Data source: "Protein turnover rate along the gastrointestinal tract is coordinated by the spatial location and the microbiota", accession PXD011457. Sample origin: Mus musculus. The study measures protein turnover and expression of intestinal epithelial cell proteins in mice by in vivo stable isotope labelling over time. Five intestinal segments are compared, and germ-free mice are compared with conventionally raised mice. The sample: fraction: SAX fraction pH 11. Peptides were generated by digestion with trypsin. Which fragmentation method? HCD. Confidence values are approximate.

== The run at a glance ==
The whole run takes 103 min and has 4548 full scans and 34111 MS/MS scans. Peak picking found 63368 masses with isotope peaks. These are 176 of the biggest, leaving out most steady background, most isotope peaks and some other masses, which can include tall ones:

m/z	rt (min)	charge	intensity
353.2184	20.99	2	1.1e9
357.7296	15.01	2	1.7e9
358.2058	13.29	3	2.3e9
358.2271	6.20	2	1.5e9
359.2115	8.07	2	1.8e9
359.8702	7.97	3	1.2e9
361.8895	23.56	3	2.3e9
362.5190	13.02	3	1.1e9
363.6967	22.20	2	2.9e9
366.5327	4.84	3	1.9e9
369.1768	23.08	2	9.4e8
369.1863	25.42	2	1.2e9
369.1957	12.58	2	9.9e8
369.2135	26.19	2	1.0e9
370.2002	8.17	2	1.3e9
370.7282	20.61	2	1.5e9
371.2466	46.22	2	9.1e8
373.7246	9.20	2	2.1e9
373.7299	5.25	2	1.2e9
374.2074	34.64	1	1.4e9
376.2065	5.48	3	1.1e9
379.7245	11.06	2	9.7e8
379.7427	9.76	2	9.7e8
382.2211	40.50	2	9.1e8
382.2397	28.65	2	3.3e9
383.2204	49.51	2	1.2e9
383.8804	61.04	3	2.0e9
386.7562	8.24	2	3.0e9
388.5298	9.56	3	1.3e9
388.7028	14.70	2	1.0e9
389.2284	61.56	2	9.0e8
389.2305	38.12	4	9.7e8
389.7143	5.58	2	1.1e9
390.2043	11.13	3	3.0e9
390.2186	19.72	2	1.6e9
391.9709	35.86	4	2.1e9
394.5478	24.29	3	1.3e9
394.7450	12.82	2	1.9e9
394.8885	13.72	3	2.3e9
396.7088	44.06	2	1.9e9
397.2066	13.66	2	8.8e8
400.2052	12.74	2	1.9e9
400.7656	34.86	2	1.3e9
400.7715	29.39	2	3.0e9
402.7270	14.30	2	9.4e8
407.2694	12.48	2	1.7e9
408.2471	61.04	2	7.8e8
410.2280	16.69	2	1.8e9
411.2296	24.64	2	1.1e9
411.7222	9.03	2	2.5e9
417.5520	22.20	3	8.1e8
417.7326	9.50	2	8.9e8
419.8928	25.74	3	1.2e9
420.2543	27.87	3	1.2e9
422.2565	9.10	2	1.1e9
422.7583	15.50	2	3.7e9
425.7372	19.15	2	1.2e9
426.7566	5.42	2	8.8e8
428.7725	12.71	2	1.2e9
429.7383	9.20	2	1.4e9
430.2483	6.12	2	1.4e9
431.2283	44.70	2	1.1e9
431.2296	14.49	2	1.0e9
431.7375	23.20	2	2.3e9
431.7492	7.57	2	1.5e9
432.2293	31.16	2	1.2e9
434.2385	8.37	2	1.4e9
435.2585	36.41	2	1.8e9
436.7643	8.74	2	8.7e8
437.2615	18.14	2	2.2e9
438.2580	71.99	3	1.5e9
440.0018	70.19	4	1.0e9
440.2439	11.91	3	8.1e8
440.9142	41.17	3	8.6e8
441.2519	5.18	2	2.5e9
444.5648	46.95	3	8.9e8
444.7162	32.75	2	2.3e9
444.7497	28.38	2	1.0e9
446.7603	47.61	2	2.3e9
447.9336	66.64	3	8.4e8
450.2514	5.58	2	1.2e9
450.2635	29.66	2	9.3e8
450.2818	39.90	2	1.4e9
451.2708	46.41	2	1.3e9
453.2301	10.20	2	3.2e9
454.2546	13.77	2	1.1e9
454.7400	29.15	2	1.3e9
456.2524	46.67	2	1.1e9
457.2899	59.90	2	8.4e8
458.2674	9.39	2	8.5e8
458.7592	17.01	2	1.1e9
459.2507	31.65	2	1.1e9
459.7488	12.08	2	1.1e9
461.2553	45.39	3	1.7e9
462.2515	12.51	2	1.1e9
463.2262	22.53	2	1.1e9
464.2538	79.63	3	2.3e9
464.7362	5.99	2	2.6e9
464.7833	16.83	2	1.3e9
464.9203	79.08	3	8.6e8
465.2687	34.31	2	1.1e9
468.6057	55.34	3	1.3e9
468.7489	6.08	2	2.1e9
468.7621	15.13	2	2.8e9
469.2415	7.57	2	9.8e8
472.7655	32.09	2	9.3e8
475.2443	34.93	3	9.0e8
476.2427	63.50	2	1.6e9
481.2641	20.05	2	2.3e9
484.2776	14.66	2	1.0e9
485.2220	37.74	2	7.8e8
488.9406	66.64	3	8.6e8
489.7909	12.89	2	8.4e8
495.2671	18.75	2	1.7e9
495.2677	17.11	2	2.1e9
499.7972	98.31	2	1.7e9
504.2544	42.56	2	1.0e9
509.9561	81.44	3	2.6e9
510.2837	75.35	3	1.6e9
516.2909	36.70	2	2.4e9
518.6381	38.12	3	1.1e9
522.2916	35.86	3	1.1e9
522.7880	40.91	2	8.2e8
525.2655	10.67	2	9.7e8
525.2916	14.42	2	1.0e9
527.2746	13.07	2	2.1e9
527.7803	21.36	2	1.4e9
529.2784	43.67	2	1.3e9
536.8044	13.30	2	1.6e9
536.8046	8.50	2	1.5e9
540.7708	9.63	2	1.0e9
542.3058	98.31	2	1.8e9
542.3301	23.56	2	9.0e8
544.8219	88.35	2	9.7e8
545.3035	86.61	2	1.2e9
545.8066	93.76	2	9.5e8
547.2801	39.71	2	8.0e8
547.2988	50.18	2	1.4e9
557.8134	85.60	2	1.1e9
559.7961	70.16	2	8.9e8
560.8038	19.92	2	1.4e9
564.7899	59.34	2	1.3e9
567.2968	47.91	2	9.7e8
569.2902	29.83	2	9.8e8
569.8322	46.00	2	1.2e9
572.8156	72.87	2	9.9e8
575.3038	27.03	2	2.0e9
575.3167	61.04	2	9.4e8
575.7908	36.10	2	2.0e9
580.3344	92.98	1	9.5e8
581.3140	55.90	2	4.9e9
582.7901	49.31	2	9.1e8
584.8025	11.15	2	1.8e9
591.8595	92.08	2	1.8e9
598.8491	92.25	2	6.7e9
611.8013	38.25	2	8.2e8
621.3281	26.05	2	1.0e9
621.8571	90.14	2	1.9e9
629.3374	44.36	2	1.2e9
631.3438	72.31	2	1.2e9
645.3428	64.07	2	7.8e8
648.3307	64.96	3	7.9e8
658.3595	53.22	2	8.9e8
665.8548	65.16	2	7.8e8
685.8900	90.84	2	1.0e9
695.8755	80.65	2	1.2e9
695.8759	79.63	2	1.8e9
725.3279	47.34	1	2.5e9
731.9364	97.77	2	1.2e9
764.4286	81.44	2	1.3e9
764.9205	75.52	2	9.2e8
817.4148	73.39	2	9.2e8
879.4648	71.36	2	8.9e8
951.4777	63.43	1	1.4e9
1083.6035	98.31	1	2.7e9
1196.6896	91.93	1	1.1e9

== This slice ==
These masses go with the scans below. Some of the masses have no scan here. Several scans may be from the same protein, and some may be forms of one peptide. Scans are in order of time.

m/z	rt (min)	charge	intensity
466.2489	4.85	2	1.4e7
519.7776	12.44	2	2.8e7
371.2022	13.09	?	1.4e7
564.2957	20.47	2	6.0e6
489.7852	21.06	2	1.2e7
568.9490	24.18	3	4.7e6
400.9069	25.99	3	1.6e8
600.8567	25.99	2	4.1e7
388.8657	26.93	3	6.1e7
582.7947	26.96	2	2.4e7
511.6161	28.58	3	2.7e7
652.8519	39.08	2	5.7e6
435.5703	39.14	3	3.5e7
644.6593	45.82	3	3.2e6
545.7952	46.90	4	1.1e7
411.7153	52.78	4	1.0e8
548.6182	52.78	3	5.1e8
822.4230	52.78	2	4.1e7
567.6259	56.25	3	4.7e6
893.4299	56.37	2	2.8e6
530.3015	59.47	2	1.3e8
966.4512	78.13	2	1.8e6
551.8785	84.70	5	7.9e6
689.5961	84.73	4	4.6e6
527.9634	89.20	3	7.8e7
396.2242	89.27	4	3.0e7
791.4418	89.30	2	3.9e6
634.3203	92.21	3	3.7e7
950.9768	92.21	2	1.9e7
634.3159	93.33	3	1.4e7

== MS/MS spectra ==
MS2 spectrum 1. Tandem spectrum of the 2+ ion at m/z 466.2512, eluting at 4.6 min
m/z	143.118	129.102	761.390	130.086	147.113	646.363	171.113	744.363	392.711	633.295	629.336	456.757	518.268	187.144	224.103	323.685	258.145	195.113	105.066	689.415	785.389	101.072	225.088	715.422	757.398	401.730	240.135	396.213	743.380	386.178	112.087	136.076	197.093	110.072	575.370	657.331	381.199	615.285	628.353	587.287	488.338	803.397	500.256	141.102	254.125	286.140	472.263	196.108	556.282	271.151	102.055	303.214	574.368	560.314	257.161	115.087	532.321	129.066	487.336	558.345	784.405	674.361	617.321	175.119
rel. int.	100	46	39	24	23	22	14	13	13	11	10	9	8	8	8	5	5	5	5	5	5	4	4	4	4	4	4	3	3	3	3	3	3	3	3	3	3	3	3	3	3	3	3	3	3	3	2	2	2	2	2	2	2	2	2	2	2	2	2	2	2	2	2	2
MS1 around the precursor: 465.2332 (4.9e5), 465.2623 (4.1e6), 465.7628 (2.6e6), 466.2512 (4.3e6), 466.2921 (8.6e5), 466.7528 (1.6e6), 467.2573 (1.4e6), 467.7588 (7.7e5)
First choice: GIDNRTQK
Probability correct: 0.99
Annotation: 147.113 (y(1)) | 532.321 (y(4)) | 646.363 (y(5)) | 323.685 (y(5)^2+) | 761.390 (y(6)) | 381.199 (y(6)^2+) | 171.113 (b(2)) | 286.140 (b(3)) | 556.282 (b(5)) | 657.331 (b(6)) | 785.389 (b(7)) | 129.102 (y(1)-18) | 130.086 (y(1)-17) | 257.161 (y(2)-18) | 628.353 (y(5)-18) | 629.336 (y(5)-17) | 743.380 (y(6)-18) | 744.363 (y(6)-17) | 143.118 (a(2)) | 258.145 (a(3)) | 757.398 (a(7)) | 271.151 (internal NR) | 386.178 (internal DNR) | 500.256 (internal NRTQ) | 101.072 (Imm-Q) | 112.087 (Imm-R-17)

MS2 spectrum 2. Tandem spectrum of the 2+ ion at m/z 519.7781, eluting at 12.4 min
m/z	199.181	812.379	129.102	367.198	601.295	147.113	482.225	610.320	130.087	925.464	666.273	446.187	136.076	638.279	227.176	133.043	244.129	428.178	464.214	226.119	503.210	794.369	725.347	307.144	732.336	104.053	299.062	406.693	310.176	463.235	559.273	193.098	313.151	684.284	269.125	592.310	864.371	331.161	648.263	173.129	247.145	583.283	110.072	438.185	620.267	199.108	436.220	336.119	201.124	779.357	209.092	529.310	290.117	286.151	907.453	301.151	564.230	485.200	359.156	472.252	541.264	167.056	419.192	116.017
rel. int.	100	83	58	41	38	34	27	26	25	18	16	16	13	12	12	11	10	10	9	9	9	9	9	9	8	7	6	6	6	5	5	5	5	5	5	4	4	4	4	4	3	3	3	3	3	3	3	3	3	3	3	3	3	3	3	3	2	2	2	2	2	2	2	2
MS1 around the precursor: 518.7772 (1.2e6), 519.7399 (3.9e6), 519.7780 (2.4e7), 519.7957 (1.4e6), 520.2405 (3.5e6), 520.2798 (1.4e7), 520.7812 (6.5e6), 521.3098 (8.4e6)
First choice: IISDKDGYK
Probability correct: 0.99
Annotation: 147.113 (y(1)) | 310.176 (y(2)) | 367.198 (y(3)) | 482.225 (y(4)) | 610.320 (y(5)) | 725.347 (y(6)) | 812.379 (y(7)) | 406.693 (y(7)^2+) | 925.464 (y(8)) | 463.235 (y(8)^2+) | 227.176 (b(2)) | 129.102 (y(1)-18) | 130.087 (y(1)-17) | 464.214 (y(4)-18) | 592.310 (y(5)-18) | 794.369 (y(7)-18) | 907.453 (y(8)-18) | 199.181 (a(2)) | 173.129 (internal IS-28) | 201.124 (internal IS) | 244.129 (internal DK) | 301.151 (internal KDG) | 313.151 (internal SDK-18) | 331.161 (internal SDK) | 336.119 (internal DGY) | 359.156 (internal DKD) | 446.187 (internal SDKD) | 136.076 (Imm-Y)

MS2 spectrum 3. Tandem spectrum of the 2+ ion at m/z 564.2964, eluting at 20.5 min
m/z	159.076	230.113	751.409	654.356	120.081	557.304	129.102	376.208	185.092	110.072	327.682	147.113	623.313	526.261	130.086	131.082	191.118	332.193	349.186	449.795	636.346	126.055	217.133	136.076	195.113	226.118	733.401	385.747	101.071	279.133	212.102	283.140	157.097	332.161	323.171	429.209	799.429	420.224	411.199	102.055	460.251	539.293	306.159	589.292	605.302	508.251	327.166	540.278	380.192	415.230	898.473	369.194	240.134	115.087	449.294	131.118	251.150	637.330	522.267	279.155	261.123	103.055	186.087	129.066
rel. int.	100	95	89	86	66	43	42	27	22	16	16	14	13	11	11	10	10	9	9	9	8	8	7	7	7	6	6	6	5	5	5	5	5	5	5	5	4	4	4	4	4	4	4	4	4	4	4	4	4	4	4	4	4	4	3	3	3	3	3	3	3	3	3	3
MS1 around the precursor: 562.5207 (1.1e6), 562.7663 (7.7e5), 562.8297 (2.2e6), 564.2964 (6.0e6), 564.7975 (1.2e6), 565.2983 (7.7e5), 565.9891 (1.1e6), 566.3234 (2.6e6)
First choice: TGAFPPPQGQK
Probability correct: 0.99
Annotation: 147.113 (y(1)) | 332.193 (y(3)) | 460.251 (y(4)) | 557.304 (y(5)) | 279.155 (y(5)^2+) | 654.356 (y(6)) | 327.682 (y(6)^2+) | 751.409 (y(7)) | 376.208 (y(7)^2+) | 898.473 (y(8)) | 159.076 (b(2)) | 230.113 (b(3)) | 129.102 (y(1)-18) | 130.086 (y(1)-17) | 540.278 (y(5)-17) | 637.330 (y(6)-17) | 212.102 (b(3)-18) | 131.082 (a(2)) | 129.066 (internal GA) | 186.087 (internal QG) | 195.113 (internal PP) | 226.118 (internal PQ) | 283.140 (internal PQG) | 323.171 (internal PPQ) | 380.192 (internal PPQG) | 411.199 (internal PQGQ) | 420.224 (internal PPPQ) | 508.251 (internal PPQGQ) | 605.302 (internal PPPQGQ) | 101.071 (Imm-Q) | 120.081 (Imm-F)

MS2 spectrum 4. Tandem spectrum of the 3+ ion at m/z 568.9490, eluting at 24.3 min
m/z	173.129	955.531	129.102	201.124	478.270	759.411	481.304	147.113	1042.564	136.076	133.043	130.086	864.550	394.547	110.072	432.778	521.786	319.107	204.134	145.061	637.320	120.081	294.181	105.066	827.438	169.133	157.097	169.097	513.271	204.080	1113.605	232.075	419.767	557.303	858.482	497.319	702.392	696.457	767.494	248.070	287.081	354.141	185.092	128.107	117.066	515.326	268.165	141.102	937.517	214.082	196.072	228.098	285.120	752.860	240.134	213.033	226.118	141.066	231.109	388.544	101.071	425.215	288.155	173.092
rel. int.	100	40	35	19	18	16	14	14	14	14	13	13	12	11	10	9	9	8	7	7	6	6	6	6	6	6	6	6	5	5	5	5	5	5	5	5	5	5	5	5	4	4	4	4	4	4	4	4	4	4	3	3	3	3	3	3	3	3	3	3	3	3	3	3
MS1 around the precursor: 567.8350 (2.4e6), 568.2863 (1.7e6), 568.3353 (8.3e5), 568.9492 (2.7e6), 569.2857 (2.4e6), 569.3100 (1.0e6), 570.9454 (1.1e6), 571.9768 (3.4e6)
First choice: SLSGSC(+57.02)ASPVGPRSSAGK
Probability correct: 0.99
Annotation: 147.113 (y(1)) | 204.134 (y(2)) | 702.392 (y(7)) | 759.411 (y(8)) | 858.482 (y(9)) | 955.531 (y(10)) | 478.270 (y(10)^2+) | 1042.564 (y(11)) | 521.786 (y(11)^2+) | 1113.605 (y(12)) | 557.303 (y(12)^2+) | 637.320 (y(13)^2+) | 752.860 (y(16)^2+) | 201.124 (b(2)) | 288.155 (b(3)) | 129.102 (y(1)-18) | 130.086 (y(1)-17) | 173.092 (y(4)-17^2+) | 937.517 (y(10)-18) | 513.271 (y(11)-17^2+) | 173.129 (a(2)) | 117.066 (internal SG-28) | 145.061 (internal SG) | 157.097 (internal VG) | 185.092 (internal SP) | 204.080 (internal C(+57.02)A-28) | 232.075 (internal C(+57.02)A) | 248.070 (internal SC(+57.02)) | 319.107 (internal SC(+57.02)A) | 133.043 (Imm-C(cam))

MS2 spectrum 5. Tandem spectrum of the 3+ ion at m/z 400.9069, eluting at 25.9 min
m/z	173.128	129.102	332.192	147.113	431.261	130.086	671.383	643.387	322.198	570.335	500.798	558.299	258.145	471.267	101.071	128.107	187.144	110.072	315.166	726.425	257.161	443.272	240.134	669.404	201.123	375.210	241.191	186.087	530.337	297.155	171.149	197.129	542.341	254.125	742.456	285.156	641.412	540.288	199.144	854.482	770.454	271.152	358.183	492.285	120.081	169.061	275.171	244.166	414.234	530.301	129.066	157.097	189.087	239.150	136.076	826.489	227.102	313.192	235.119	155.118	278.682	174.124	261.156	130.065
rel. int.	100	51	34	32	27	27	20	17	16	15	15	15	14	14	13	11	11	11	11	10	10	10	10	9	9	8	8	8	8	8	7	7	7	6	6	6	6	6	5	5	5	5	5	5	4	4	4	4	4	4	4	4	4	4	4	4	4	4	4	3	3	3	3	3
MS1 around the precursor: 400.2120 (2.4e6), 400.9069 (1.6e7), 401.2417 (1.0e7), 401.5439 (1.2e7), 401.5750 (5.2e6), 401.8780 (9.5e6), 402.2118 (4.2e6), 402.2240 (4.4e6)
First choice: SINRSLVVGQK
Probability correct: 0.99
Annotation: 147.113 (y(1)) | 275.171 (y(2)) | 332.192 (y(3)) | 431.261 (y(4)) | 500.798 (y(9)^2+) | 201.123 (b(2)) | 315.166 (b(3)) | 471.267 (b(4)) | 558.299 (b(5)) | 671.383 (b(6)) | 770.454 (b(7)) | 129.102 (y(1)-18) | 130.086 (y(1)-17) | 257.161 (y(2)-18) | 258.145 (y(2)-17) | 414.234 (y(4)-17) | 492.285 (y(9)-17^2+) | 297.155 (b(3)-18) | 540.288 (b(5)-18) | 173.128 (a(2)) | 443.272 (a(4)) | 530.301 (a(5)) | 643.387 (a(6)) | 742.456 (a(7)) | 157.097 (internal VG) | 171.149 (internal VV-28) | 186.087 (internal GQ) | 199.144 (internal VV) | 271.152 (internal NR) | 285.156 (internal VGQ) | 358.183 (internal NRS) | 101.071 (Imm-Q)

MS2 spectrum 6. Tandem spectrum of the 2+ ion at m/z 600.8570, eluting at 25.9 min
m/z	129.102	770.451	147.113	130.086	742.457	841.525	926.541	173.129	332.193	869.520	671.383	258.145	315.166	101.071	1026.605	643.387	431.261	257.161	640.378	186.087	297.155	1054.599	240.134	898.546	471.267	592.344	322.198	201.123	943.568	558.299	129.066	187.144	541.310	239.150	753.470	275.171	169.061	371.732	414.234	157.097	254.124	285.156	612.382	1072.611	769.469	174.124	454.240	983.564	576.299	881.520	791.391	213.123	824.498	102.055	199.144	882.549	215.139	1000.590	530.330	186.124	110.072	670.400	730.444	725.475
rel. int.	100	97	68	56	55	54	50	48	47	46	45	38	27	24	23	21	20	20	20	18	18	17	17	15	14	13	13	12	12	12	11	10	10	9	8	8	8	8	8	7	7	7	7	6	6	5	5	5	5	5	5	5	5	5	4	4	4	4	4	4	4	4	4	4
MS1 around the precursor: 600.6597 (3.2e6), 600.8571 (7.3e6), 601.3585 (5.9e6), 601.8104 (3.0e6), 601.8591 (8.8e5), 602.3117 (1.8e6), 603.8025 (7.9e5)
Same neutral mass as scan 5, in a different charge state and at about the same time. Recurring here: that scan's b(4), b(5), b(6), b(7), y(1), y(2), y(3) and y(4).
First choice: SINRSLVVGQK
Probability correct: 0.99
Annotation: 147.113 (y(1)) | 275.171 (y(2)) | 332.193 (y(3)) | 431.261 (y(4)) | 530.330 (y(5)) | 730.444 (y(7)) | 1000.590 (y(9)) | 201.123 (b(2)) | 315.166 (b(3)) | 471.267 (b(4)) | 558.299 (b(5)) | 671.383 (b(6)) | 770.451 (b(7)) | 869.520 (b(8)) | 926.541 (b(9)) | 1054.599 (b(10)) | 129.102 (y(1)-18) | 130.086 (y(1)-17) | 257.161 (y(2)-18) | 258.145 (y(2)-17) | 414.234 (y(4)-17) | 983.564 (y(9)-17) | 297.155 (b(3)-18) | 454.240 (b(4)-17) | 173.129 (a(2)) | 643.387 (a(6)) | 742.457 (a(7)) | 841.525 (a(8)) | 898.546 (a(9)) | 1026.605 (a(10)) | 592.344 (p-17^2+) | 157.097 (internal VG) | 186.087 (internal GQ) | 199.144 (internal VV) | 285.156 (internal VGQ) | 101.071 (Imm-Q)

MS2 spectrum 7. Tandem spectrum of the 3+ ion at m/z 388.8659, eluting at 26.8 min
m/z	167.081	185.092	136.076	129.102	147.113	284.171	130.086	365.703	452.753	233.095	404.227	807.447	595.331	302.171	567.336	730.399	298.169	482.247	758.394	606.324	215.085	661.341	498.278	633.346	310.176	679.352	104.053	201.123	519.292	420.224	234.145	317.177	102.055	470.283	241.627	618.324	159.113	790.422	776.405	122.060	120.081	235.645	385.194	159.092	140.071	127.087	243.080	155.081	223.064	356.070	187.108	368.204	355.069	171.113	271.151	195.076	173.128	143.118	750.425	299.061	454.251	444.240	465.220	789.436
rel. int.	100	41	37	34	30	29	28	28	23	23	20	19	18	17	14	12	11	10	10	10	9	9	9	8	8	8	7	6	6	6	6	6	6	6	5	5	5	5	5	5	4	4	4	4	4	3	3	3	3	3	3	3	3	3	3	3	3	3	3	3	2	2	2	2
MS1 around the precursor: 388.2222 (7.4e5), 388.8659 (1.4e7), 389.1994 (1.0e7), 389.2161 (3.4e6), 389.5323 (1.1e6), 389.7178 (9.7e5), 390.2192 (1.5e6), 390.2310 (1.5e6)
First choice: EMPGGRNLYK
Probability correct: 0.99
Annotation: 147.113 (y(1)) | 310.176 (y(2)) | 750.425 (y(6)) | 807.447 (y(7)) | 404.227 (y(7)^2+) | 452.753 (y(8)^2+) | 302.171 (y(8)^3+) | 129.102 (y(1)-18) | 130.086 (y(1)-17) | 519.292 (y(4)-18) | 790.422 (y(7)-17) | 444.240 (y(8)-17^2+) | 243.080 (b(2)-18) | 102.055 (a(1)) | 233.095 (a(2)) | 271.151 (internal GGR) | 368.204 (internal PGGR) | 385.194 (internal GGRN) | 482.247 (internal PGGRN) | 595.331 (internal PGGRNL) | 104.053 (Imm-M) | 136.076 (Imm-Y)

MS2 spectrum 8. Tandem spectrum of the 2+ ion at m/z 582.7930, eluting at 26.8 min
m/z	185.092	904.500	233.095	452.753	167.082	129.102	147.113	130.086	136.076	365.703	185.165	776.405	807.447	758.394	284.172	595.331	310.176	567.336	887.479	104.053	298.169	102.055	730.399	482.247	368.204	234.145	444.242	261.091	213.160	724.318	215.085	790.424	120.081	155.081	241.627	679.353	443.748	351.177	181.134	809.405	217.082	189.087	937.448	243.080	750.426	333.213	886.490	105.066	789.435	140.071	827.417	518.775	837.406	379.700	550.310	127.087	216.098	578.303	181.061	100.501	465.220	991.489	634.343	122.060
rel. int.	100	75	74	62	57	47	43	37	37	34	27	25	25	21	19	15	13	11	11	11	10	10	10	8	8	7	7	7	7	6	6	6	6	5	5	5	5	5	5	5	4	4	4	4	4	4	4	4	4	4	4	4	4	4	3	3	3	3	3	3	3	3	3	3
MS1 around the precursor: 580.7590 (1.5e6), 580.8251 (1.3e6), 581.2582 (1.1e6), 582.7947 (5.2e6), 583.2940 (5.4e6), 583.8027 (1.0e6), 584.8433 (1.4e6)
Same neutral mass as scan 7, at another charge and at about the same time. Recurring here: that scan's y(1), y(2), y(6), y(7) and y(8)^2+.
First choice: EMPGGRNLYK
Probability correct: 0.99
Annotation: 147.113 (y(1)) | 310.176 (y(2)) | 750.426 (y(6)) | 807.447 (y(7)) | 904.500 (y(8)) | 452.753 (y(8)^2+) | 261.091 (b(2)) | 129.102 (y(1)-18) | 130.086 (y(1)-17) | 790.424 (y(7)-17) | 887.479 (y(8)-17) | 444.242 (y(8)-17^2+) | 243.080 (b(2)-18) | 724.318 (b(7)-18) | 837.406 (b(8)-18) | 102.055 (a(1)) | 233.095 (a(2)) | 127.087 (internal PG-28) | 155.081 (internal PG) | 368.204 (internal PGGR) | 482.247 (internal PGGRN) | 595.331 (internal PGGRNL) | 104.053 (Imm-M) | 136.076 (Imm-Y)

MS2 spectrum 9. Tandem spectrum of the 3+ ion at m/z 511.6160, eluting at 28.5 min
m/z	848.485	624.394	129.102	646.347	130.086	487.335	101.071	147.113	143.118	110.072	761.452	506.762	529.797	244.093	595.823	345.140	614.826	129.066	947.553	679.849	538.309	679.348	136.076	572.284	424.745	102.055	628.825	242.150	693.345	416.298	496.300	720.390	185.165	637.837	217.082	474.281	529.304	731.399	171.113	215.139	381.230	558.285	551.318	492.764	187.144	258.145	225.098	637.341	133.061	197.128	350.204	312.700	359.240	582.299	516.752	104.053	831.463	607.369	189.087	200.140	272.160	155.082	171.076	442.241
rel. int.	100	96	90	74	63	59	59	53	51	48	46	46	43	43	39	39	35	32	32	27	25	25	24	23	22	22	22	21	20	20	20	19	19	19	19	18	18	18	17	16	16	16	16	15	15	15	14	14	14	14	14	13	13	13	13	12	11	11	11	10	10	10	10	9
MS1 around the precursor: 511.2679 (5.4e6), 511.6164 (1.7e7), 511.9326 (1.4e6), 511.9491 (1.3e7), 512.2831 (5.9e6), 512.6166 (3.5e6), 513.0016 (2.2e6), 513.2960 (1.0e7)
First choice: AGLTDQVSHHARLK
Probability correct: 0.99
Annotation: 147.113 (y(1)) | 416.298 (y(3)) | 487.335 (y(4)) | 624.394 (y(5)) | 312.700 (y(5)^2+) | 761.452 (y(6)) | 381.230 (y(6)^2+) | 848.485 (y(7)) | 424.745 (y(7)^2+) | 947.553 (y(8)) | 474.281 (y(8)^2+) | 538.309 (y(9)^2+) | 595.823 (y(10)^2+) | 646.347 (y(11)^2+) | 731.399 (y(13)^2+) | 129.066 (b(2)) | 242.150 (b(3)) | 129.102 (y(1)-18) | 130.086 (y(1)-17) | 200.140 (y(3)-17^2+) | 607.369 (y(5)-17) | 831.463 (y(7)-17) | 529.304 (y(9)-18^2+) | 529.797 (y(9)-17^2+) | 637.341 (y(11)-18^2+) | 637.837 (y(11)-17^2+) | 101.071 (a(2)) | 143.118 (internal GL-28) | 171.113 (internal GL) | 187.144 (internal LT-28) | 189.087 (internal TD-28) | 197.128 (internal LT-18) | 215.139 (internal LT) | 217.082 (internal TD) | 225.098 (internal SH) | 244.093 (internal DQ) | 272.160 (internal GLT) | 345.140 (internal TDQ) | 110.072 (Imm-H)

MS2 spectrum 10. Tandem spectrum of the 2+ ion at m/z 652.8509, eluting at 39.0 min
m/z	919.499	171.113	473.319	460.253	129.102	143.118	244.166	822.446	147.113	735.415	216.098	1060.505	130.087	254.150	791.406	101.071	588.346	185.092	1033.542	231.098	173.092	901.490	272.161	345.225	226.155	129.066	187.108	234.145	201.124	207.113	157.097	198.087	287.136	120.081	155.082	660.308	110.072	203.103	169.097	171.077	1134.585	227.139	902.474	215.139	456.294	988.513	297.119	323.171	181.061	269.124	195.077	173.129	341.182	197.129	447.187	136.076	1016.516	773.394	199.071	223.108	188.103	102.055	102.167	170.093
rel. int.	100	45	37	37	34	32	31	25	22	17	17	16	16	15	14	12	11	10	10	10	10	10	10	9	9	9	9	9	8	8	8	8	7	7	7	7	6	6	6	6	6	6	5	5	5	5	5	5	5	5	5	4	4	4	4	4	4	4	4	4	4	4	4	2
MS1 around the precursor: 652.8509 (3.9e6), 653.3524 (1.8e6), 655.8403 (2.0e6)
First choice: VATNPSFDGRLK
Probability correct: 0.99
Annotation: 147.113 (y(1)) | 473.319 (y(4)) | 588.346 (y(5)) | 735.415 (y(6)) | 822.446 (y(7)) | 919.499 (y(8)) | 460.253 (y(8)^2+) | 1033.542 (y(9)) | 1134.585 (y(10)) | 171.113 (b(2)) | 272.161 (b(3)) | 129.102 (y(1)-18) | 130.087 (y(1)-17) | 456.294 (y(4)-17) | 901.490 (y(8)-18) | 902.474 (y(8)-17) | 1016.516 (y(9)-17) | 254.150 (b(3)-18) | 143.118 (a(2)) | 244.166 (a(3)) | 155.082 (internal AT-18) | 157.097 (internal PS-28) | 173.092 (internal AT) | 185.092 (internal PS) | 188.103 (internal TN-28) | 198.087 (internal TN-18) | 216.098 (internal TN) | 269.124 (internal ATN-18) | 287.136 (internal ATN) | 447.187 (internal PSFD) | 660.308 (internal PSFDGR) | 120.081 (Imm-F)

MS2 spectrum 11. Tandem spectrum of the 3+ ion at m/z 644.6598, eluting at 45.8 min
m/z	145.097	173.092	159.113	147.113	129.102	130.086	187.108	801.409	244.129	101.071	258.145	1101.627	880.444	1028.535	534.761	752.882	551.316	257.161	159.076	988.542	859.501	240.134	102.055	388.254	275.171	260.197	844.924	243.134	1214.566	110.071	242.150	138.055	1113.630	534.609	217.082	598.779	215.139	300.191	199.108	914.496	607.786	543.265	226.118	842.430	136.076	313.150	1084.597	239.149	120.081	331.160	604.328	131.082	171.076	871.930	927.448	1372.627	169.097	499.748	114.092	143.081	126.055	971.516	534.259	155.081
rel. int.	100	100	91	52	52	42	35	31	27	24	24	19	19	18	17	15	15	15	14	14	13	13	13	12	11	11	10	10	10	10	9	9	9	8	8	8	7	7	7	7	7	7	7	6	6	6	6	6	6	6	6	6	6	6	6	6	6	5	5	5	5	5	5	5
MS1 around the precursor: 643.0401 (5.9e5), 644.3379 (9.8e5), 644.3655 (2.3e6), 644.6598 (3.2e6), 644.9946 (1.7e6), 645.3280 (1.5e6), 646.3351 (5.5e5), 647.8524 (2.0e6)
First choice: TAASPGAERTVSEASELQK
Probability correct: 0.90
Annotation: 147.113 (y(1)) | 275.171 (y(2)) | 388.254 (y(3)) | 604.328 (y(5)) | 752.882 (y(14)^2+) | 801.409 (y(15)^2+) | 844.924 (y(16)^2+) | 880.444 (y(17)^2+) | 173.092 (b(2)) | 244.129 (b(3)) | 331.160 (b(4)) | 129.102 (y(1)-18) | 130.086 (y(1)-17) | 257.161 (y(2)-18) | 258.145 (y(2)-17) | 871.930 (y(17)-17^2+) | 155.081 (b(2)-18) | 226.118 (b(3)-18) | 313.150 (b(4)-18) | 145.097 (a(2)) | 131.082 (internal AS-28) | 143.081 (internal AA) | 159.076 (internal AS) | 159.113 (internal VS-28) | 169.097 (internal VS-18) | 187.108 (internal VS) | 215.139 (internal EL-28) | 217.082 (internal SE) | 242.150 (internal LQ) | 243.134 (internal EL) | 101.071 (Imm-Q) | 102.055 (Imm-E)

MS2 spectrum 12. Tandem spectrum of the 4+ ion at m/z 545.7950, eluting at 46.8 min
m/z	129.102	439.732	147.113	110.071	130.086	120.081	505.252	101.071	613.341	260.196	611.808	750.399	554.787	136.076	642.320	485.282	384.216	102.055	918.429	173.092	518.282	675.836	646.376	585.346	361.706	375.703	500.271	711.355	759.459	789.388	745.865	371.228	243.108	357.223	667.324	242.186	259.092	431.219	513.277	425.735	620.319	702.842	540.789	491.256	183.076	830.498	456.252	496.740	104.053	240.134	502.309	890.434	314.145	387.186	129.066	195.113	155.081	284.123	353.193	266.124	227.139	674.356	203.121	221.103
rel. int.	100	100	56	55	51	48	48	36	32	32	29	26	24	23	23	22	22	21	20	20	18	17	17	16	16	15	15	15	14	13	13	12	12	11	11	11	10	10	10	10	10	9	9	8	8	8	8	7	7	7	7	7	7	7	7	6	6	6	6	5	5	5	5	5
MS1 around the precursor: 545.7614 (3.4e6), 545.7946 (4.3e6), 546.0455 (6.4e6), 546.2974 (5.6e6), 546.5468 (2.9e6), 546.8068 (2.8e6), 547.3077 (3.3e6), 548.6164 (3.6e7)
First choice: RTVQQHQMVNQALKEEIK
Probability correct: 0.99
Annotation: 147.113 (y(1)) | 260.196 (y(2)) | 518.282 (y(4)) | 646.376 (y(5)) | 759.459 (y(6)) | 830.498 (y(7)) | 357.223 (b(3)) | 485.282 (b(4)) | 613.341 (b(5)) | 750.399 (b(6)) | 375.703 (b(6)^2+) | 439.732 (b(7)^2+) | 505.252 (b(8)^2+) | 554.787 (b(9)^2+) | 611.808 (b(10)^2+) | 675.836 (b(11)^2+) | 711.355 (b(12)^2+) | 129.102 (y(1)-18) | 130.086 (y(1)-17) | 242.186 (y(2)-18) | 371.228 (y(3)-18) | 500.271 (y(4)-18) | 431.219 (b(7)-17^2+) | 496.740 (b(8)-17^2+) | 667.324 (b(11)-17^2+) | 702.842 (b(12)-17^2+) | 585.346 (a(5)) | 243.108 (internal NQ) | 259.092 (internal EE) | 266.124 (internal QH) | 314.145 (internal NQA) | 387.186 (internal KEE) | 101.071 (Imm-Q) | 102.055 (Imm-E) | 104.053 (Imm-M) | 110.071 (Imm-H)

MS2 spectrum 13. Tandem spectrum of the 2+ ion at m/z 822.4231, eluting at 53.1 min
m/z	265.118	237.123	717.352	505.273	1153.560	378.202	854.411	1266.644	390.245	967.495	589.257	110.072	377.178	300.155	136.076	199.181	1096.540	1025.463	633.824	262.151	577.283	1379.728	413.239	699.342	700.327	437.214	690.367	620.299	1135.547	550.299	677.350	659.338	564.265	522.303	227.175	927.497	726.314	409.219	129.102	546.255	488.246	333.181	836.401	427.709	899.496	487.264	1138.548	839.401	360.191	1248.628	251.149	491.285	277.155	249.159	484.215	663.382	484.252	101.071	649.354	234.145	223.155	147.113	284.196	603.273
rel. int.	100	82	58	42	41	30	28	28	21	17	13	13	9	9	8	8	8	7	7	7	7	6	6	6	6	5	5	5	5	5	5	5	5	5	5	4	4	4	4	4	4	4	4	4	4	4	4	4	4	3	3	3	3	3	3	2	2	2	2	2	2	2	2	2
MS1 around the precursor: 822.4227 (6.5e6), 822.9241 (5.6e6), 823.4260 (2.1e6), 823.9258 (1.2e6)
First choice: TYIIGELHPDDRSK
Probability correct: 0.99
Annotation: 147.113 (y(1)) | 234.145 (y(2)) | 390.245 (y(3)) | 505.273 (y(4)) | 620.299 (y(5)) | 717.352 (y(6)) | 854.411 (y(7)) | 427.709 (y(7)^2+) | 967.495 (y(8)) | 484.252 (y(8)^2+) | 1096.540 (y(9)) | 1153.560 (y(10)) | 577.283 (y(10)^2+) | 1266.644 (y(11)) | 633.824 (y(11)^2+) | 1379.728 (y(12)) | 690.367 (y(12)^2+) | 265.118 (b(2)) | 378.202 (b(3)) | 491.285 (b(4)) | 677.350 (b(6)) | 927.497 (b(8)) | 129.102 (y(1)-18) | 487.264 (y(4)-18) | 488.246 (y(4)-17) | 603.273 (y(5)-17) | 699.342 (y(6)-18) | 700.327 (y(6)-17) | 836.401 (y(7)-18) | 1135.547 (y(10)-18) | 1248.628 (y(11)-18) | 360.191 (b(3)-18) | 659.338 (b(6)-18) | 237.123 (a(2)) | 649.354 (a(6)) | 899.496 (a(8)) | 199.181 (internal II-28) | 223.155 (internal LH-28) | 227.175 (internal II) | 249.159 (internal YI-28) | 251.149 (internal LH) | 277.155 (internal YI) | 284.196 (internal IIG) | 300.155 (internal IGE) | 413.239 (internal IIGE) | 437.214 (internal GELH) | 484.215 (internal PDDR) | 110.072 (Imm-H) | 136.076 (Imm-Y)

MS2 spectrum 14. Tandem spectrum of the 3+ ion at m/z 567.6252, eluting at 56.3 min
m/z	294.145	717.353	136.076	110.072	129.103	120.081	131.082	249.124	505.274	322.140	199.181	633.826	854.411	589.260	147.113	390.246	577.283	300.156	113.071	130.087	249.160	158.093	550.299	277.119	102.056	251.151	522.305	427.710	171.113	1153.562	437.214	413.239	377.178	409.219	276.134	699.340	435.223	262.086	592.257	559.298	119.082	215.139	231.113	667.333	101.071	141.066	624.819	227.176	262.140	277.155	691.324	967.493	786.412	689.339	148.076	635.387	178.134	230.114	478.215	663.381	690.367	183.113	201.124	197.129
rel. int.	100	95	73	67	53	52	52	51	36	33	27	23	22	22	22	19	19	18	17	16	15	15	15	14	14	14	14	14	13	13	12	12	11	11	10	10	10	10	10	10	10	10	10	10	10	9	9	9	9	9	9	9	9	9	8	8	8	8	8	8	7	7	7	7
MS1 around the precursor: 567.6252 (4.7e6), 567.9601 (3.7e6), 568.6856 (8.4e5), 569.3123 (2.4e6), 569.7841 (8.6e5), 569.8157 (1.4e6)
Against scan 13, this peptide measures about 57.02 Da heavier. Recurring here: that scan's y(6), y(7), y(7)^2+, y(8), y(10), y(10)^2+, y(11)^2+ and y(12)^2+. Moved by the same mass: scan 13's b(2) to 322.140, b(3) to 435.223.
First choice: (+57.02)-TYIIGELHPDDRSK
Probability correct: 0.55
Annotation: 147.113 (y(1)) | 390.246 (y(3)) | 505.274 (y(4)) | 717.353 (y(6)) | 854.411 (y(7)) | 427.710 (y(7)^2+) | 967.493 (y(8)) | 1153.562 (y(10)) | 577.283 (y(10)^2+) | 633.826 (y(11)^2+) | 690.367 (y(12)^2+) | 322.140 (b(2)) | 435.223 (b(3)) | 129.103 (y(1)-18) | 130.087 (y(1)-17) | 699.340 (y(6)-18) | 624.819 (y(11)-18^2+) | 131.082 (a(1)) | 294.145 (a(2)) | 171.113 (internal IG) | 199.181 (internal II-28) | 227.176 (internal II) | 249.160 (internal YI-28) | 251.151 (internal LH) | 277.155 (internal YI) | 300.156 (internal IGE) | 413.239 (internal IIGE) | 437.214 (internal GELH) | 102.056 (Imm-E) | 110.072 (Imm-H) | 136.076 (Imm-Y)

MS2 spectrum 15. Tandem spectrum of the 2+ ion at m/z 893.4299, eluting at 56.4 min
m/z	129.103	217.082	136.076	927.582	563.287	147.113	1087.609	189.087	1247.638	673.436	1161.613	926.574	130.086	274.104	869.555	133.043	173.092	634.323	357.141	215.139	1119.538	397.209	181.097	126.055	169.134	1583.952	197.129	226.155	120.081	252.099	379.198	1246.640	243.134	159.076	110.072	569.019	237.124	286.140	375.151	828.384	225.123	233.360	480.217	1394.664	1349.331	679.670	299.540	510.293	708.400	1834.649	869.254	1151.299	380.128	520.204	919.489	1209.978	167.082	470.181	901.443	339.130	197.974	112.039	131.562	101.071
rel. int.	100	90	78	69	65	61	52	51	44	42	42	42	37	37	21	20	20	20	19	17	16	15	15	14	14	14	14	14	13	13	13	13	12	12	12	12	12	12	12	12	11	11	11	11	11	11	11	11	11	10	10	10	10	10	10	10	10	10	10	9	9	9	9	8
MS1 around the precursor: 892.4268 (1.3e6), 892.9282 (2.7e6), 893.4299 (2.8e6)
First choice: SEGTYC(+57.02)C(+57.02)GPVSVRAIK via the M+2 peak
Probability correct: 0.99
Annotation: 147.113 (y(1)) | 673.436 (y(6)) | 869.555 (y(8)) | 926.574 (y(9)) | 1246.640 (y(11)) | 217.082 (b(2)) | 274.104 (b(3)) | 375.151 (b(4)) | 129.103 (y(1)-18) | 130.086 (y(1)-17) | 357.141 (b(4)-18) | 520.204 (b(5)-18) | 189.087 (a(2)) | 133.043 (Imm-C(cam)) | 136.076 (Imm-Y) | 927.582 (y(9) iso1) | 1247.638 (y(11) iso1)

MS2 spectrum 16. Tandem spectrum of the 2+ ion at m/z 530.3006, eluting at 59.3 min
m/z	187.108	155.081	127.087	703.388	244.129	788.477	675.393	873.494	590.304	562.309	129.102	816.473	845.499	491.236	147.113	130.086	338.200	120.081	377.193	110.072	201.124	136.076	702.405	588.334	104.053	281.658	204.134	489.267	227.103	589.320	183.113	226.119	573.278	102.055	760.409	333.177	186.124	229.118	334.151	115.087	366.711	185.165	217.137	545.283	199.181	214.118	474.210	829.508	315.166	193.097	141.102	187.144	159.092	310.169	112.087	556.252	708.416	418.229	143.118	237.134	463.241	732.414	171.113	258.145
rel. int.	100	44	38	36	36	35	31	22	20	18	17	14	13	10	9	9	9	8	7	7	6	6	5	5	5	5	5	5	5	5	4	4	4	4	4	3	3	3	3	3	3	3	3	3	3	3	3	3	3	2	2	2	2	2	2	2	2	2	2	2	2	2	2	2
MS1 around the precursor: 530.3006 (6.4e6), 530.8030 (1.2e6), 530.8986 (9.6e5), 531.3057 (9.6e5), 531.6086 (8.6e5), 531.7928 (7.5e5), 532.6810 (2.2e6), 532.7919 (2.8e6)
First choice: GYRNVIIGPA
Probability correct: 0.99
Annotation: 187.108 (y(2)) | 244.129 (y(3)) | 377.193 (b(3)) | 491.236 (b(4)) | 590.304 (b(5)) | 703.388 (b(6)) | 816.473 (b(7)) | 873.494 (b(8)) | 226.119 (y(3)-18) | 474.210 (b(4)-17) | 573.278 (b(5)-17) | 193.097 (a(2)) | 463.241 (a(4)) | 562.309 (a(5)) | 675.393 (a(6)) | 788.477 (a(7)) | 845.499 (a(8)) | 127.087 (internal GP-28) | 143.118 (internal IG-28) | 155.081 (internal GP) | 171.113 (internal IG) | 186.124 (internal NV-28) | 214.118 (internal NV) | 112.087 (Imm-R-17) | 136.076 (Imm-Y)

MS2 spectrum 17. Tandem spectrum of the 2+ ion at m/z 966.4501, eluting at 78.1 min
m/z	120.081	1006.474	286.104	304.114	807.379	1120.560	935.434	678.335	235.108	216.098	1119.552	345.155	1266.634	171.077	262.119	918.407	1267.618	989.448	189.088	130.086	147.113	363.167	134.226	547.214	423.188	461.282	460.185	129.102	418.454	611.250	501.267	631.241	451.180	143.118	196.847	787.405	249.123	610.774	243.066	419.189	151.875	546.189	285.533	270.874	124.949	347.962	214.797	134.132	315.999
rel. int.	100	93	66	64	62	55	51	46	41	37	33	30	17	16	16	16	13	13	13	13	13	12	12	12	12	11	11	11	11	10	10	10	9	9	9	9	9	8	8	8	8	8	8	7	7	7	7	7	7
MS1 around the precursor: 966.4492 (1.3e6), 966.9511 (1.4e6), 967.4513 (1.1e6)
First choice: TSDFNTFLAQEGC(+57.02)TRGK
Probability correct: 0.99
Annotation: 147.113 (y(1)) | 461.282 (y(4)) | 678.335 (y(6)) | 807.379 (y(7)) | 935.434 (y(8)) | 1006.474 (y(9)) | 1119.552 (y(10)) | 1266.634 (y(11)) | 189.088 (b(2)) | 304.114 (b(3)) | 451.180 (b(4)) | 129.102 (y(1)-18) | 130.086 (y(1)-17) | 918.407 (y(8)-17) | 989.448 (y(9)-17) | 171.077 (b(2)-18) | 286.104 (b(3)-18) | 547.214 (b(5)-18) | 423.188 (a(4)) | 216.098 (internal NT) | 249.123 (internal TF) | 262.119 (internal FN) | 345.155 (internal FNT-18) | 363.167 (internal FNT) | 120.081 (Imm-F)

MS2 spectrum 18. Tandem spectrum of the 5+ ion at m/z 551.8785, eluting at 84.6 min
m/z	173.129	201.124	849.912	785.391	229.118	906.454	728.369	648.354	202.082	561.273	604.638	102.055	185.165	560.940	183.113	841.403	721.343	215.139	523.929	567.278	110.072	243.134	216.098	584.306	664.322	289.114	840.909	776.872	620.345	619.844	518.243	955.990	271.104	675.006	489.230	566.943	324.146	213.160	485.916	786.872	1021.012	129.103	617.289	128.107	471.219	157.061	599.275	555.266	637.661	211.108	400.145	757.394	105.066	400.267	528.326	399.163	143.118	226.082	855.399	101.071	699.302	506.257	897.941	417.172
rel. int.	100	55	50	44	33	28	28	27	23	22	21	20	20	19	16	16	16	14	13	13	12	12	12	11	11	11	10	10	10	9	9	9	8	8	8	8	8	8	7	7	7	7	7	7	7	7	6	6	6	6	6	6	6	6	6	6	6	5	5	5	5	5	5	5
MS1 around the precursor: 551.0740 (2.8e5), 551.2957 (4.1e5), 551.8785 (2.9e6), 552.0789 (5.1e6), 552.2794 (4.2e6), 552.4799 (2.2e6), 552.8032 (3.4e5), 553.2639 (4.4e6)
First choice: SISNSQVEVLENC(+57.02)GHSVVMERPRK
Probability correct: 0.90
Annotation: 400.267 (y(3)) | 619.844 (y(10)^2+) | 648.354 (y(11)^2+) | 728.369 (y(12)^2+) | 485.916 (y(12)^3+) | 785.391 (y(13)^2+) | 523.929 (y(13)^3+) | 849.912 (y(14)^2+) | 566.943 (y(14)^3+) | 906.454 (y(15)^2+) | 604.638 (y(15)^3+) | 955.990 (y(16)^2+) | 637.661 (y(16)^3+) | 201.124 (b(2)) | 489.230 (b(5)) | 617.289 (b(6)) | 129.103 (y(1)-18) | 776.872 (y(13)-17^2+) | 840.909 (y(14)-18^2+) | 841.403 (y(14)-17^2+) | 897.941 (y(15)-17^2+) | 183.113 (b(2)-18) | 471.219 (b(5)-18) | 599.275 (b(6)-18) | 173.129 (a(2)) | 185.165 (internal VL-28) | 202.082 (internal SN) | 211.108 (internal VE-18) | 213.160 (internal VL) | 215.139 (internal LE-28) | 216.098 (internal SQ) | 229.118 (internal VE) | 243.134 (internal LE) | 271.104 (internal SNS-18) | 289.114 (internal SNS) | 417.172 (internal SNSQ) | 101.071 (Imm-Q) | 102.055 (Imm-E) | 110.072 (Imm-H) | 567.278 (y(14)^3+ iso1) | 620.345 (y(10)^2+ iso1)

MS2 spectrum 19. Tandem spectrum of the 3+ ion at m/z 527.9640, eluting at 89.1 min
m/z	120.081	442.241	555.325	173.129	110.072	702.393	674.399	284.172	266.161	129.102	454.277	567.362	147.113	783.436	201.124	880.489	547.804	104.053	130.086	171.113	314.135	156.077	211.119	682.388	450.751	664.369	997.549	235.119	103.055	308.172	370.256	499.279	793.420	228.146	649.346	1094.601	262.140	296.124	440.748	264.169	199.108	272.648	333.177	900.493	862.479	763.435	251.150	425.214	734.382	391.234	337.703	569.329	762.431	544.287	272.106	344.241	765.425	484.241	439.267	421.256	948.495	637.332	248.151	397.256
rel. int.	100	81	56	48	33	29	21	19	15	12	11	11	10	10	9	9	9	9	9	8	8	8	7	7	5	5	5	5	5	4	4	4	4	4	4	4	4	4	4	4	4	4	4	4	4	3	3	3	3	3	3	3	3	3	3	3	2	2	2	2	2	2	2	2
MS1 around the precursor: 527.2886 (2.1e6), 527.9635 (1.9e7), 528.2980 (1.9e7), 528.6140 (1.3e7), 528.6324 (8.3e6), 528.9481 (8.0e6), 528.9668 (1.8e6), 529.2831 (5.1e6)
First choice: ARVDLFPTDIGLHK
Probability correct: 0.99
Annotation: 147.113 (y(1)) | 284.172 (y(2)) | 397.256 (y(3)) | 454.277 (y(4)) | 567.362 (y(5)) | 682.388 (y(6)) | 783.436 (y(7)) | 880.489 (y(8)) | 440.748 (y(8)^2+) | 228.146 (b(2)) | 442.241 (b(4)) | 555.325 (b(5)) | 702.393 (b(6)) | 900.493 (b(8)) | 450.751 (b(8)^2+) | 129.102 (y(1)-18) | 130.086 (y(1)-17) | 266.161 (y(2)-18) | 765.425 (y(7)-18) | 862.479 (y(8)-18) | 211.119 (b(2)-17) | 425.214 (b(4)-17) | 674.399 (a(6)) | 171.113 (internal IG) | 199.108 (internal PT) | 251.150 (internal LH) | 296.124 (internal PTD-18) | 308.172 (internal GLH) | 314.135 (internal PTD) | 421.256 (internal IGLH) | 484.241 (internal PTDIG) | 110.072 (Imm-H) | 120.081 (Imm-F)
Another precursor seems to contribute: SLGTMPPHVFAIADK (3+, m/z 528.61): 201.124 (b(2)) | 262.140 (y(2)) | 333.177 (y(3)) | 664.369 (y(6)) | 763.435 (y(7)) | 997.549 (y(9)) | 1094.601 (y(10))

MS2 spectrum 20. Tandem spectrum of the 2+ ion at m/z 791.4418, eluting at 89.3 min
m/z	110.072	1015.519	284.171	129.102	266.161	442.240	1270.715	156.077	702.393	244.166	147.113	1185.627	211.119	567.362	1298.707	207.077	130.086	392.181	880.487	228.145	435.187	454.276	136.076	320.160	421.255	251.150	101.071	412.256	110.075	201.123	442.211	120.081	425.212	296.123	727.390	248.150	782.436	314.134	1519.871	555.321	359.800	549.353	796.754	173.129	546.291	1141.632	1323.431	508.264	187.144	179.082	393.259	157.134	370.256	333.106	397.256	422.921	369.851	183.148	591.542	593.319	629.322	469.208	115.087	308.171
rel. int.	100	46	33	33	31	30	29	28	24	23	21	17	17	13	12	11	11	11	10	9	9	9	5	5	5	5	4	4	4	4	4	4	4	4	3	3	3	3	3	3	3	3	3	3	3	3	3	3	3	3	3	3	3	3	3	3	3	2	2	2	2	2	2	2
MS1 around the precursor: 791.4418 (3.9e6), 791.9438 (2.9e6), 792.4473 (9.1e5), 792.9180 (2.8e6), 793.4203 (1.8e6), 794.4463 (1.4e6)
Same neutral mass as scan 19, in a different charge state and at about the same time. Shared peaks include that scan's b(5), b(6), y(1), y(2), y(3), y(4), y(5) and y(8).
First choice: ARVDLFPTDIGLHK
Probability correct: 0.99
Annotation: 147.113 (y(1)) | 284.171 (y(2)) | 397.256 (y(3)) | 454.276 (y(4)) | 567.362 (y(5)) | 880.487 (y(8)) | 228.145 (b(2)) | 442.240 (b(4)) | 555.321 (b(5)) | 702.393 (b(6)) | 1015.519 (b(9)) | 508.264 (b(9)^2+) | 1185.627 (b(11)) | 593.319 (b(11)^2+) | 1298.707 (b(12)) | 129.102 (y(1)-18) | 130.086 (y(1)-17) | 266.161 (y(2)-18) | 211.119 (b(2)-17) | 425.212 (b(4)-17) | 1270.715 (a(12)) | 782.436 (p-18^2+) | 251.150 (internal LH) | 296.123 (internal PTD-18) | 308.171 (internal GLH) | 314.134 (internal PTD) | 421.255 (internal IGLH) | 110.072 (Imm-H) | 120.081 (Imm-F)

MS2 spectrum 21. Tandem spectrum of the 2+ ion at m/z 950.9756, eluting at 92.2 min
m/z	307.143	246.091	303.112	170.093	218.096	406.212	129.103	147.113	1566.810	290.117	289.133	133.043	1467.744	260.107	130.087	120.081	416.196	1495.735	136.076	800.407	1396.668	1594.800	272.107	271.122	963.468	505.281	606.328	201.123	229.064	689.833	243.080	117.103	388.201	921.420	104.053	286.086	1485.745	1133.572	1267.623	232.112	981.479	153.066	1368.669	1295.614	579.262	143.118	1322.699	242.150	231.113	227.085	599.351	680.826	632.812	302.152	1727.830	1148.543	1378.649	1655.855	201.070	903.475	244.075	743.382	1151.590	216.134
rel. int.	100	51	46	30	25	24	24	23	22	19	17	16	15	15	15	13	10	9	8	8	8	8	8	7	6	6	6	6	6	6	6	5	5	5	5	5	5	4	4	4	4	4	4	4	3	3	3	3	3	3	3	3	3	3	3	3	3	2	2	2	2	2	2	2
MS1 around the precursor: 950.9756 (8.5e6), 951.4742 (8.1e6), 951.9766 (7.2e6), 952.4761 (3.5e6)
First choice: NMGLYGERVGAFTVVC(+57.02)K
Probability correct: 0.99
Annotation: 147.113 (y(1)) | 307.143 (y(2)) | 406.212 (y(3)) | 505.281 (y(4)) | 606.328 (y(5)) | 1322.699 (y(12)) | 1485.745 (y(13)) | 743.382 (y(13)^2+) | 1655.855 (y(15)) | 246.091 (b(2)) | 303.112 (b(3)) | 416.196 (b(4)) | 579.262 (b(5)) | 921.420 (b(8)) | 1148.543 (b(11)) | 1295.614 (b(12)) | 1396.668 (b(13)) | 1495.735 (b(14)) | 1594.800 (b(15)) | 129.103 (y(1)-18) | 130.087 (y(1)-17) | 289.133 (y(2)-18) | 290.117 (y(2)-17) | 388.201 (y(3)-18) | 1467.744 (y(13)-18) | 229.064 (b(2)-17) | 286.086 (b(3)-17) | 1378.649 (b(13)-18) | 689.833 (b(13)-18^2+) | 218.096 (a(2)) | 1267.623 (a(12)) | 1368.669 (a(13)) | 1566.810 (a(15)) | 201.123 (internal TV) | 232.112 (internal VC(+57.02)-28) | 260.107 (internal VC(+57.02)) | 302.152 (internal MGL) | 104.053 (Imm-M) | 120.081 (Imm-F) | 133.043 (Imm-C(cam)) | 136.076 (Imm-Y)

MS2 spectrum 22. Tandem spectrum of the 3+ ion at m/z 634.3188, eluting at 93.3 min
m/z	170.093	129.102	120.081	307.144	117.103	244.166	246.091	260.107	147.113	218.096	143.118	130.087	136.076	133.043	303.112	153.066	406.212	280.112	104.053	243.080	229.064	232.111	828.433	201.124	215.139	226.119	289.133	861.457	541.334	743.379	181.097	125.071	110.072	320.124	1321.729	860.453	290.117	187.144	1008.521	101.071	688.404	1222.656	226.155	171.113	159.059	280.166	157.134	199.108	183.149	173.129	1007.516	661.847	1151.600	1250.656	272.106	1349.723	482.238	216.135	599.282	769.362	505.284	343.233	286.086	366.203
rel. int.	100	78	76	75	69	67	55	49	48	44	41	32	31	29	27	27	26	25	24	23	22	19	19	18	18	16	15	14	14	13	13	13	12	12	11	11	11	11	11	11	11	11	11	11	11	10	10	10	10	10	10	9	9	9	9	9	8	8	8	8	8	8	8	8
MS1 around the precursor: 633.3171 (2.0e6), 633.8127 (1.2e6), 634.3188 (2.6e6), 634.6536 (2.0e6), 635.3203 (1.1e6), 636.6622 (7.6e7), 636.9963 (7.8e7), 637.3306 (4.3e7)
Same neutral mass as scan 21, at another charge. The peaks in common include scan 21's b(2), b(3), y(1), y(2), y(3), y(4) and y(13)^2+.
First choice: NMGLYGERVGAFTVVC(+57.02)K
Probability correct: 0.99
Annotation: 147.113 (y(1)) | 307.144 (y(2)) | 406.212 (y(3)) | 505.284 (y(4)) | 661.847 (y(12)^2+) | 743.379 (y(13)^2+) | 828.433 (y(15)^2+) | 246.091 (b(2)) | 303.112 (b(3)) | 129.102 (y(1)-18) | 130.087 (y(1)-17) | 289.133 (y(2)-18) | 290.117 (y(2)-17) | 229.064 (b(2)-17) | 286.086 (b(3)-17) | 218.096 (a(2)) | 104.053 (Imm-M) | 120.081 (Imm-F) | 133.043 (Imm-C(cam)) | 136.076 (Imm-Y)
Another precursor seems to contribute: VC(+57.02)FGDFPTVPK (2+, m/z 633.81): 244.166 (y(2)) | 260.107 (b(2)) | 343.233 (y(3)) | 541.334 (y(5)) | 688.404 (y(6)) | 860.453 (y(8)) | 1007.516 (y(9))

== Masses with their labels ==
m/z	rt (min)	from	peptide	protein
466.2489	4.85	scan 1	GIDNRTQK	Stk24
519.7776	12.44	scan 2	IISDKDGYK	Dpp4
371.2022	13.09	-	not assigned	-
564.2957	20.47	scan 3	TGAFPPPQGQK	Lpgat1
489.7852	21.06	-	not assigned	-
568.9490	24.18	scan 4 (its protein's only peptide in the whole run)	SLSGSC(+57.02)ASPVGPRSSAGK	Dicer1 (rests on one peptide)
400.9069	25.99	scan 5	SINRSLVVGQK	Tgm2
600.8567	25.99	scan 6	SINRSLVVGQK	Tgm2
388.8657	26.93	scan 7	EMPGGRNLYK	Dpp4
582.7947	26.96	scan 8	EMPGGRNLYK	Dpp4
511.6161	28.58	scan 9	AGLTDQVSHHARLK	Atl2
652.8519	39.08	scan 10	VATNPSFDGRLK	Atl2
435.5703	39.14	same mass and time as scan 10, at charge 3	VATNPSFDGRLK	Atl2
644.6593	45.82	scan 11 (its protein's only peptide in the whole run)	TAASPGAERTVSEASELQK	Gpatch8 (rests on one peptide)
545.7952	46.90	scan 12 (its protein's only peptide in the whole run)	RTVQQHQMVNQALKEEIK	Bola3 (rests on one peptide)
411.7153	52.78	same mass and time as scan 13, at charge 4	TYIIGELHPDDRSK	Cyb5a
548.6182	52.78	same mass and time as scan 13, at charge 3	TYIIGELHPDDRSK	Cyb5a
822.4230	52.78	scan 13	TYIIGELHPDDRSK	Cyb5a
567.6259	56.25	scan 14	(+57.02)-TYIIGELHPDDRSK (uncertain)	Cyb5a, if the peptide is right
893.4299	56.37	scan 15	SEGTYC(+57.02)C(+57.02)GPVSVRAIK via the M+2 peak	Tgm2
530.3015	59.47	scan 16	GYRNVIIGPA	Tgm2
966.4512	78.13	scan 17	TSDFNTFLAQEGC(+57.02)TRGK	Chordc1
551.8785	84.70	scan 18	SISNSQVEVLENC(+57.02)GHSVVMERPRK	Abhd6
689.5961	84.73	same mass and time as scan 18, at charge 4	SISNSQVEVLENC(+57.02)GHSVVMERPRK	Abhd6
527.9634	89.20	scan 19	ARVDLFPTDIGLHK	Tgm2
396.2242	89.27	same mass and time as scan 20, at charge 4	ARVDLFPTDIGLHK	Tgm2
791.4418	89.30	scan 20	ARVDLFPTDIGLHK	Tgm2
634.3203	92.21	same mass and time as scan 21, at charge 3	NMGLYGERVGAFTVVC(+57.02)K	Got2
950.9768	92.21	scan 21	NMGLYGERVGAFTVVC(+57.02)K	Got2
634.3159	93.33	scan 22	NMGLYGERVGAFTVVC(+57.02)K	Got2

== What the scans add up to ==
- Scans 2, 7 and 8: 2 peptides of Dipeptidyl peptidase 4 (Dpp4, P28843). These scans cover residues 368-376 and 418-427 of its 760 residues.
- Scans 5, 6, 15, 16, 19 and 20: 4 peptides of Protein-glutamine gamma-glutamyltransferase 2 (Tgm2, P21981). These scans cover residues 365-380, 415-425, 649-662 and 677-686 of its 686 residues.
- Scans 9 and 10: 2 peptides of Atlastin-2 (Atl2, Q6PA06). These scans cover residues 303-314 and 568-581 of its 583 residues.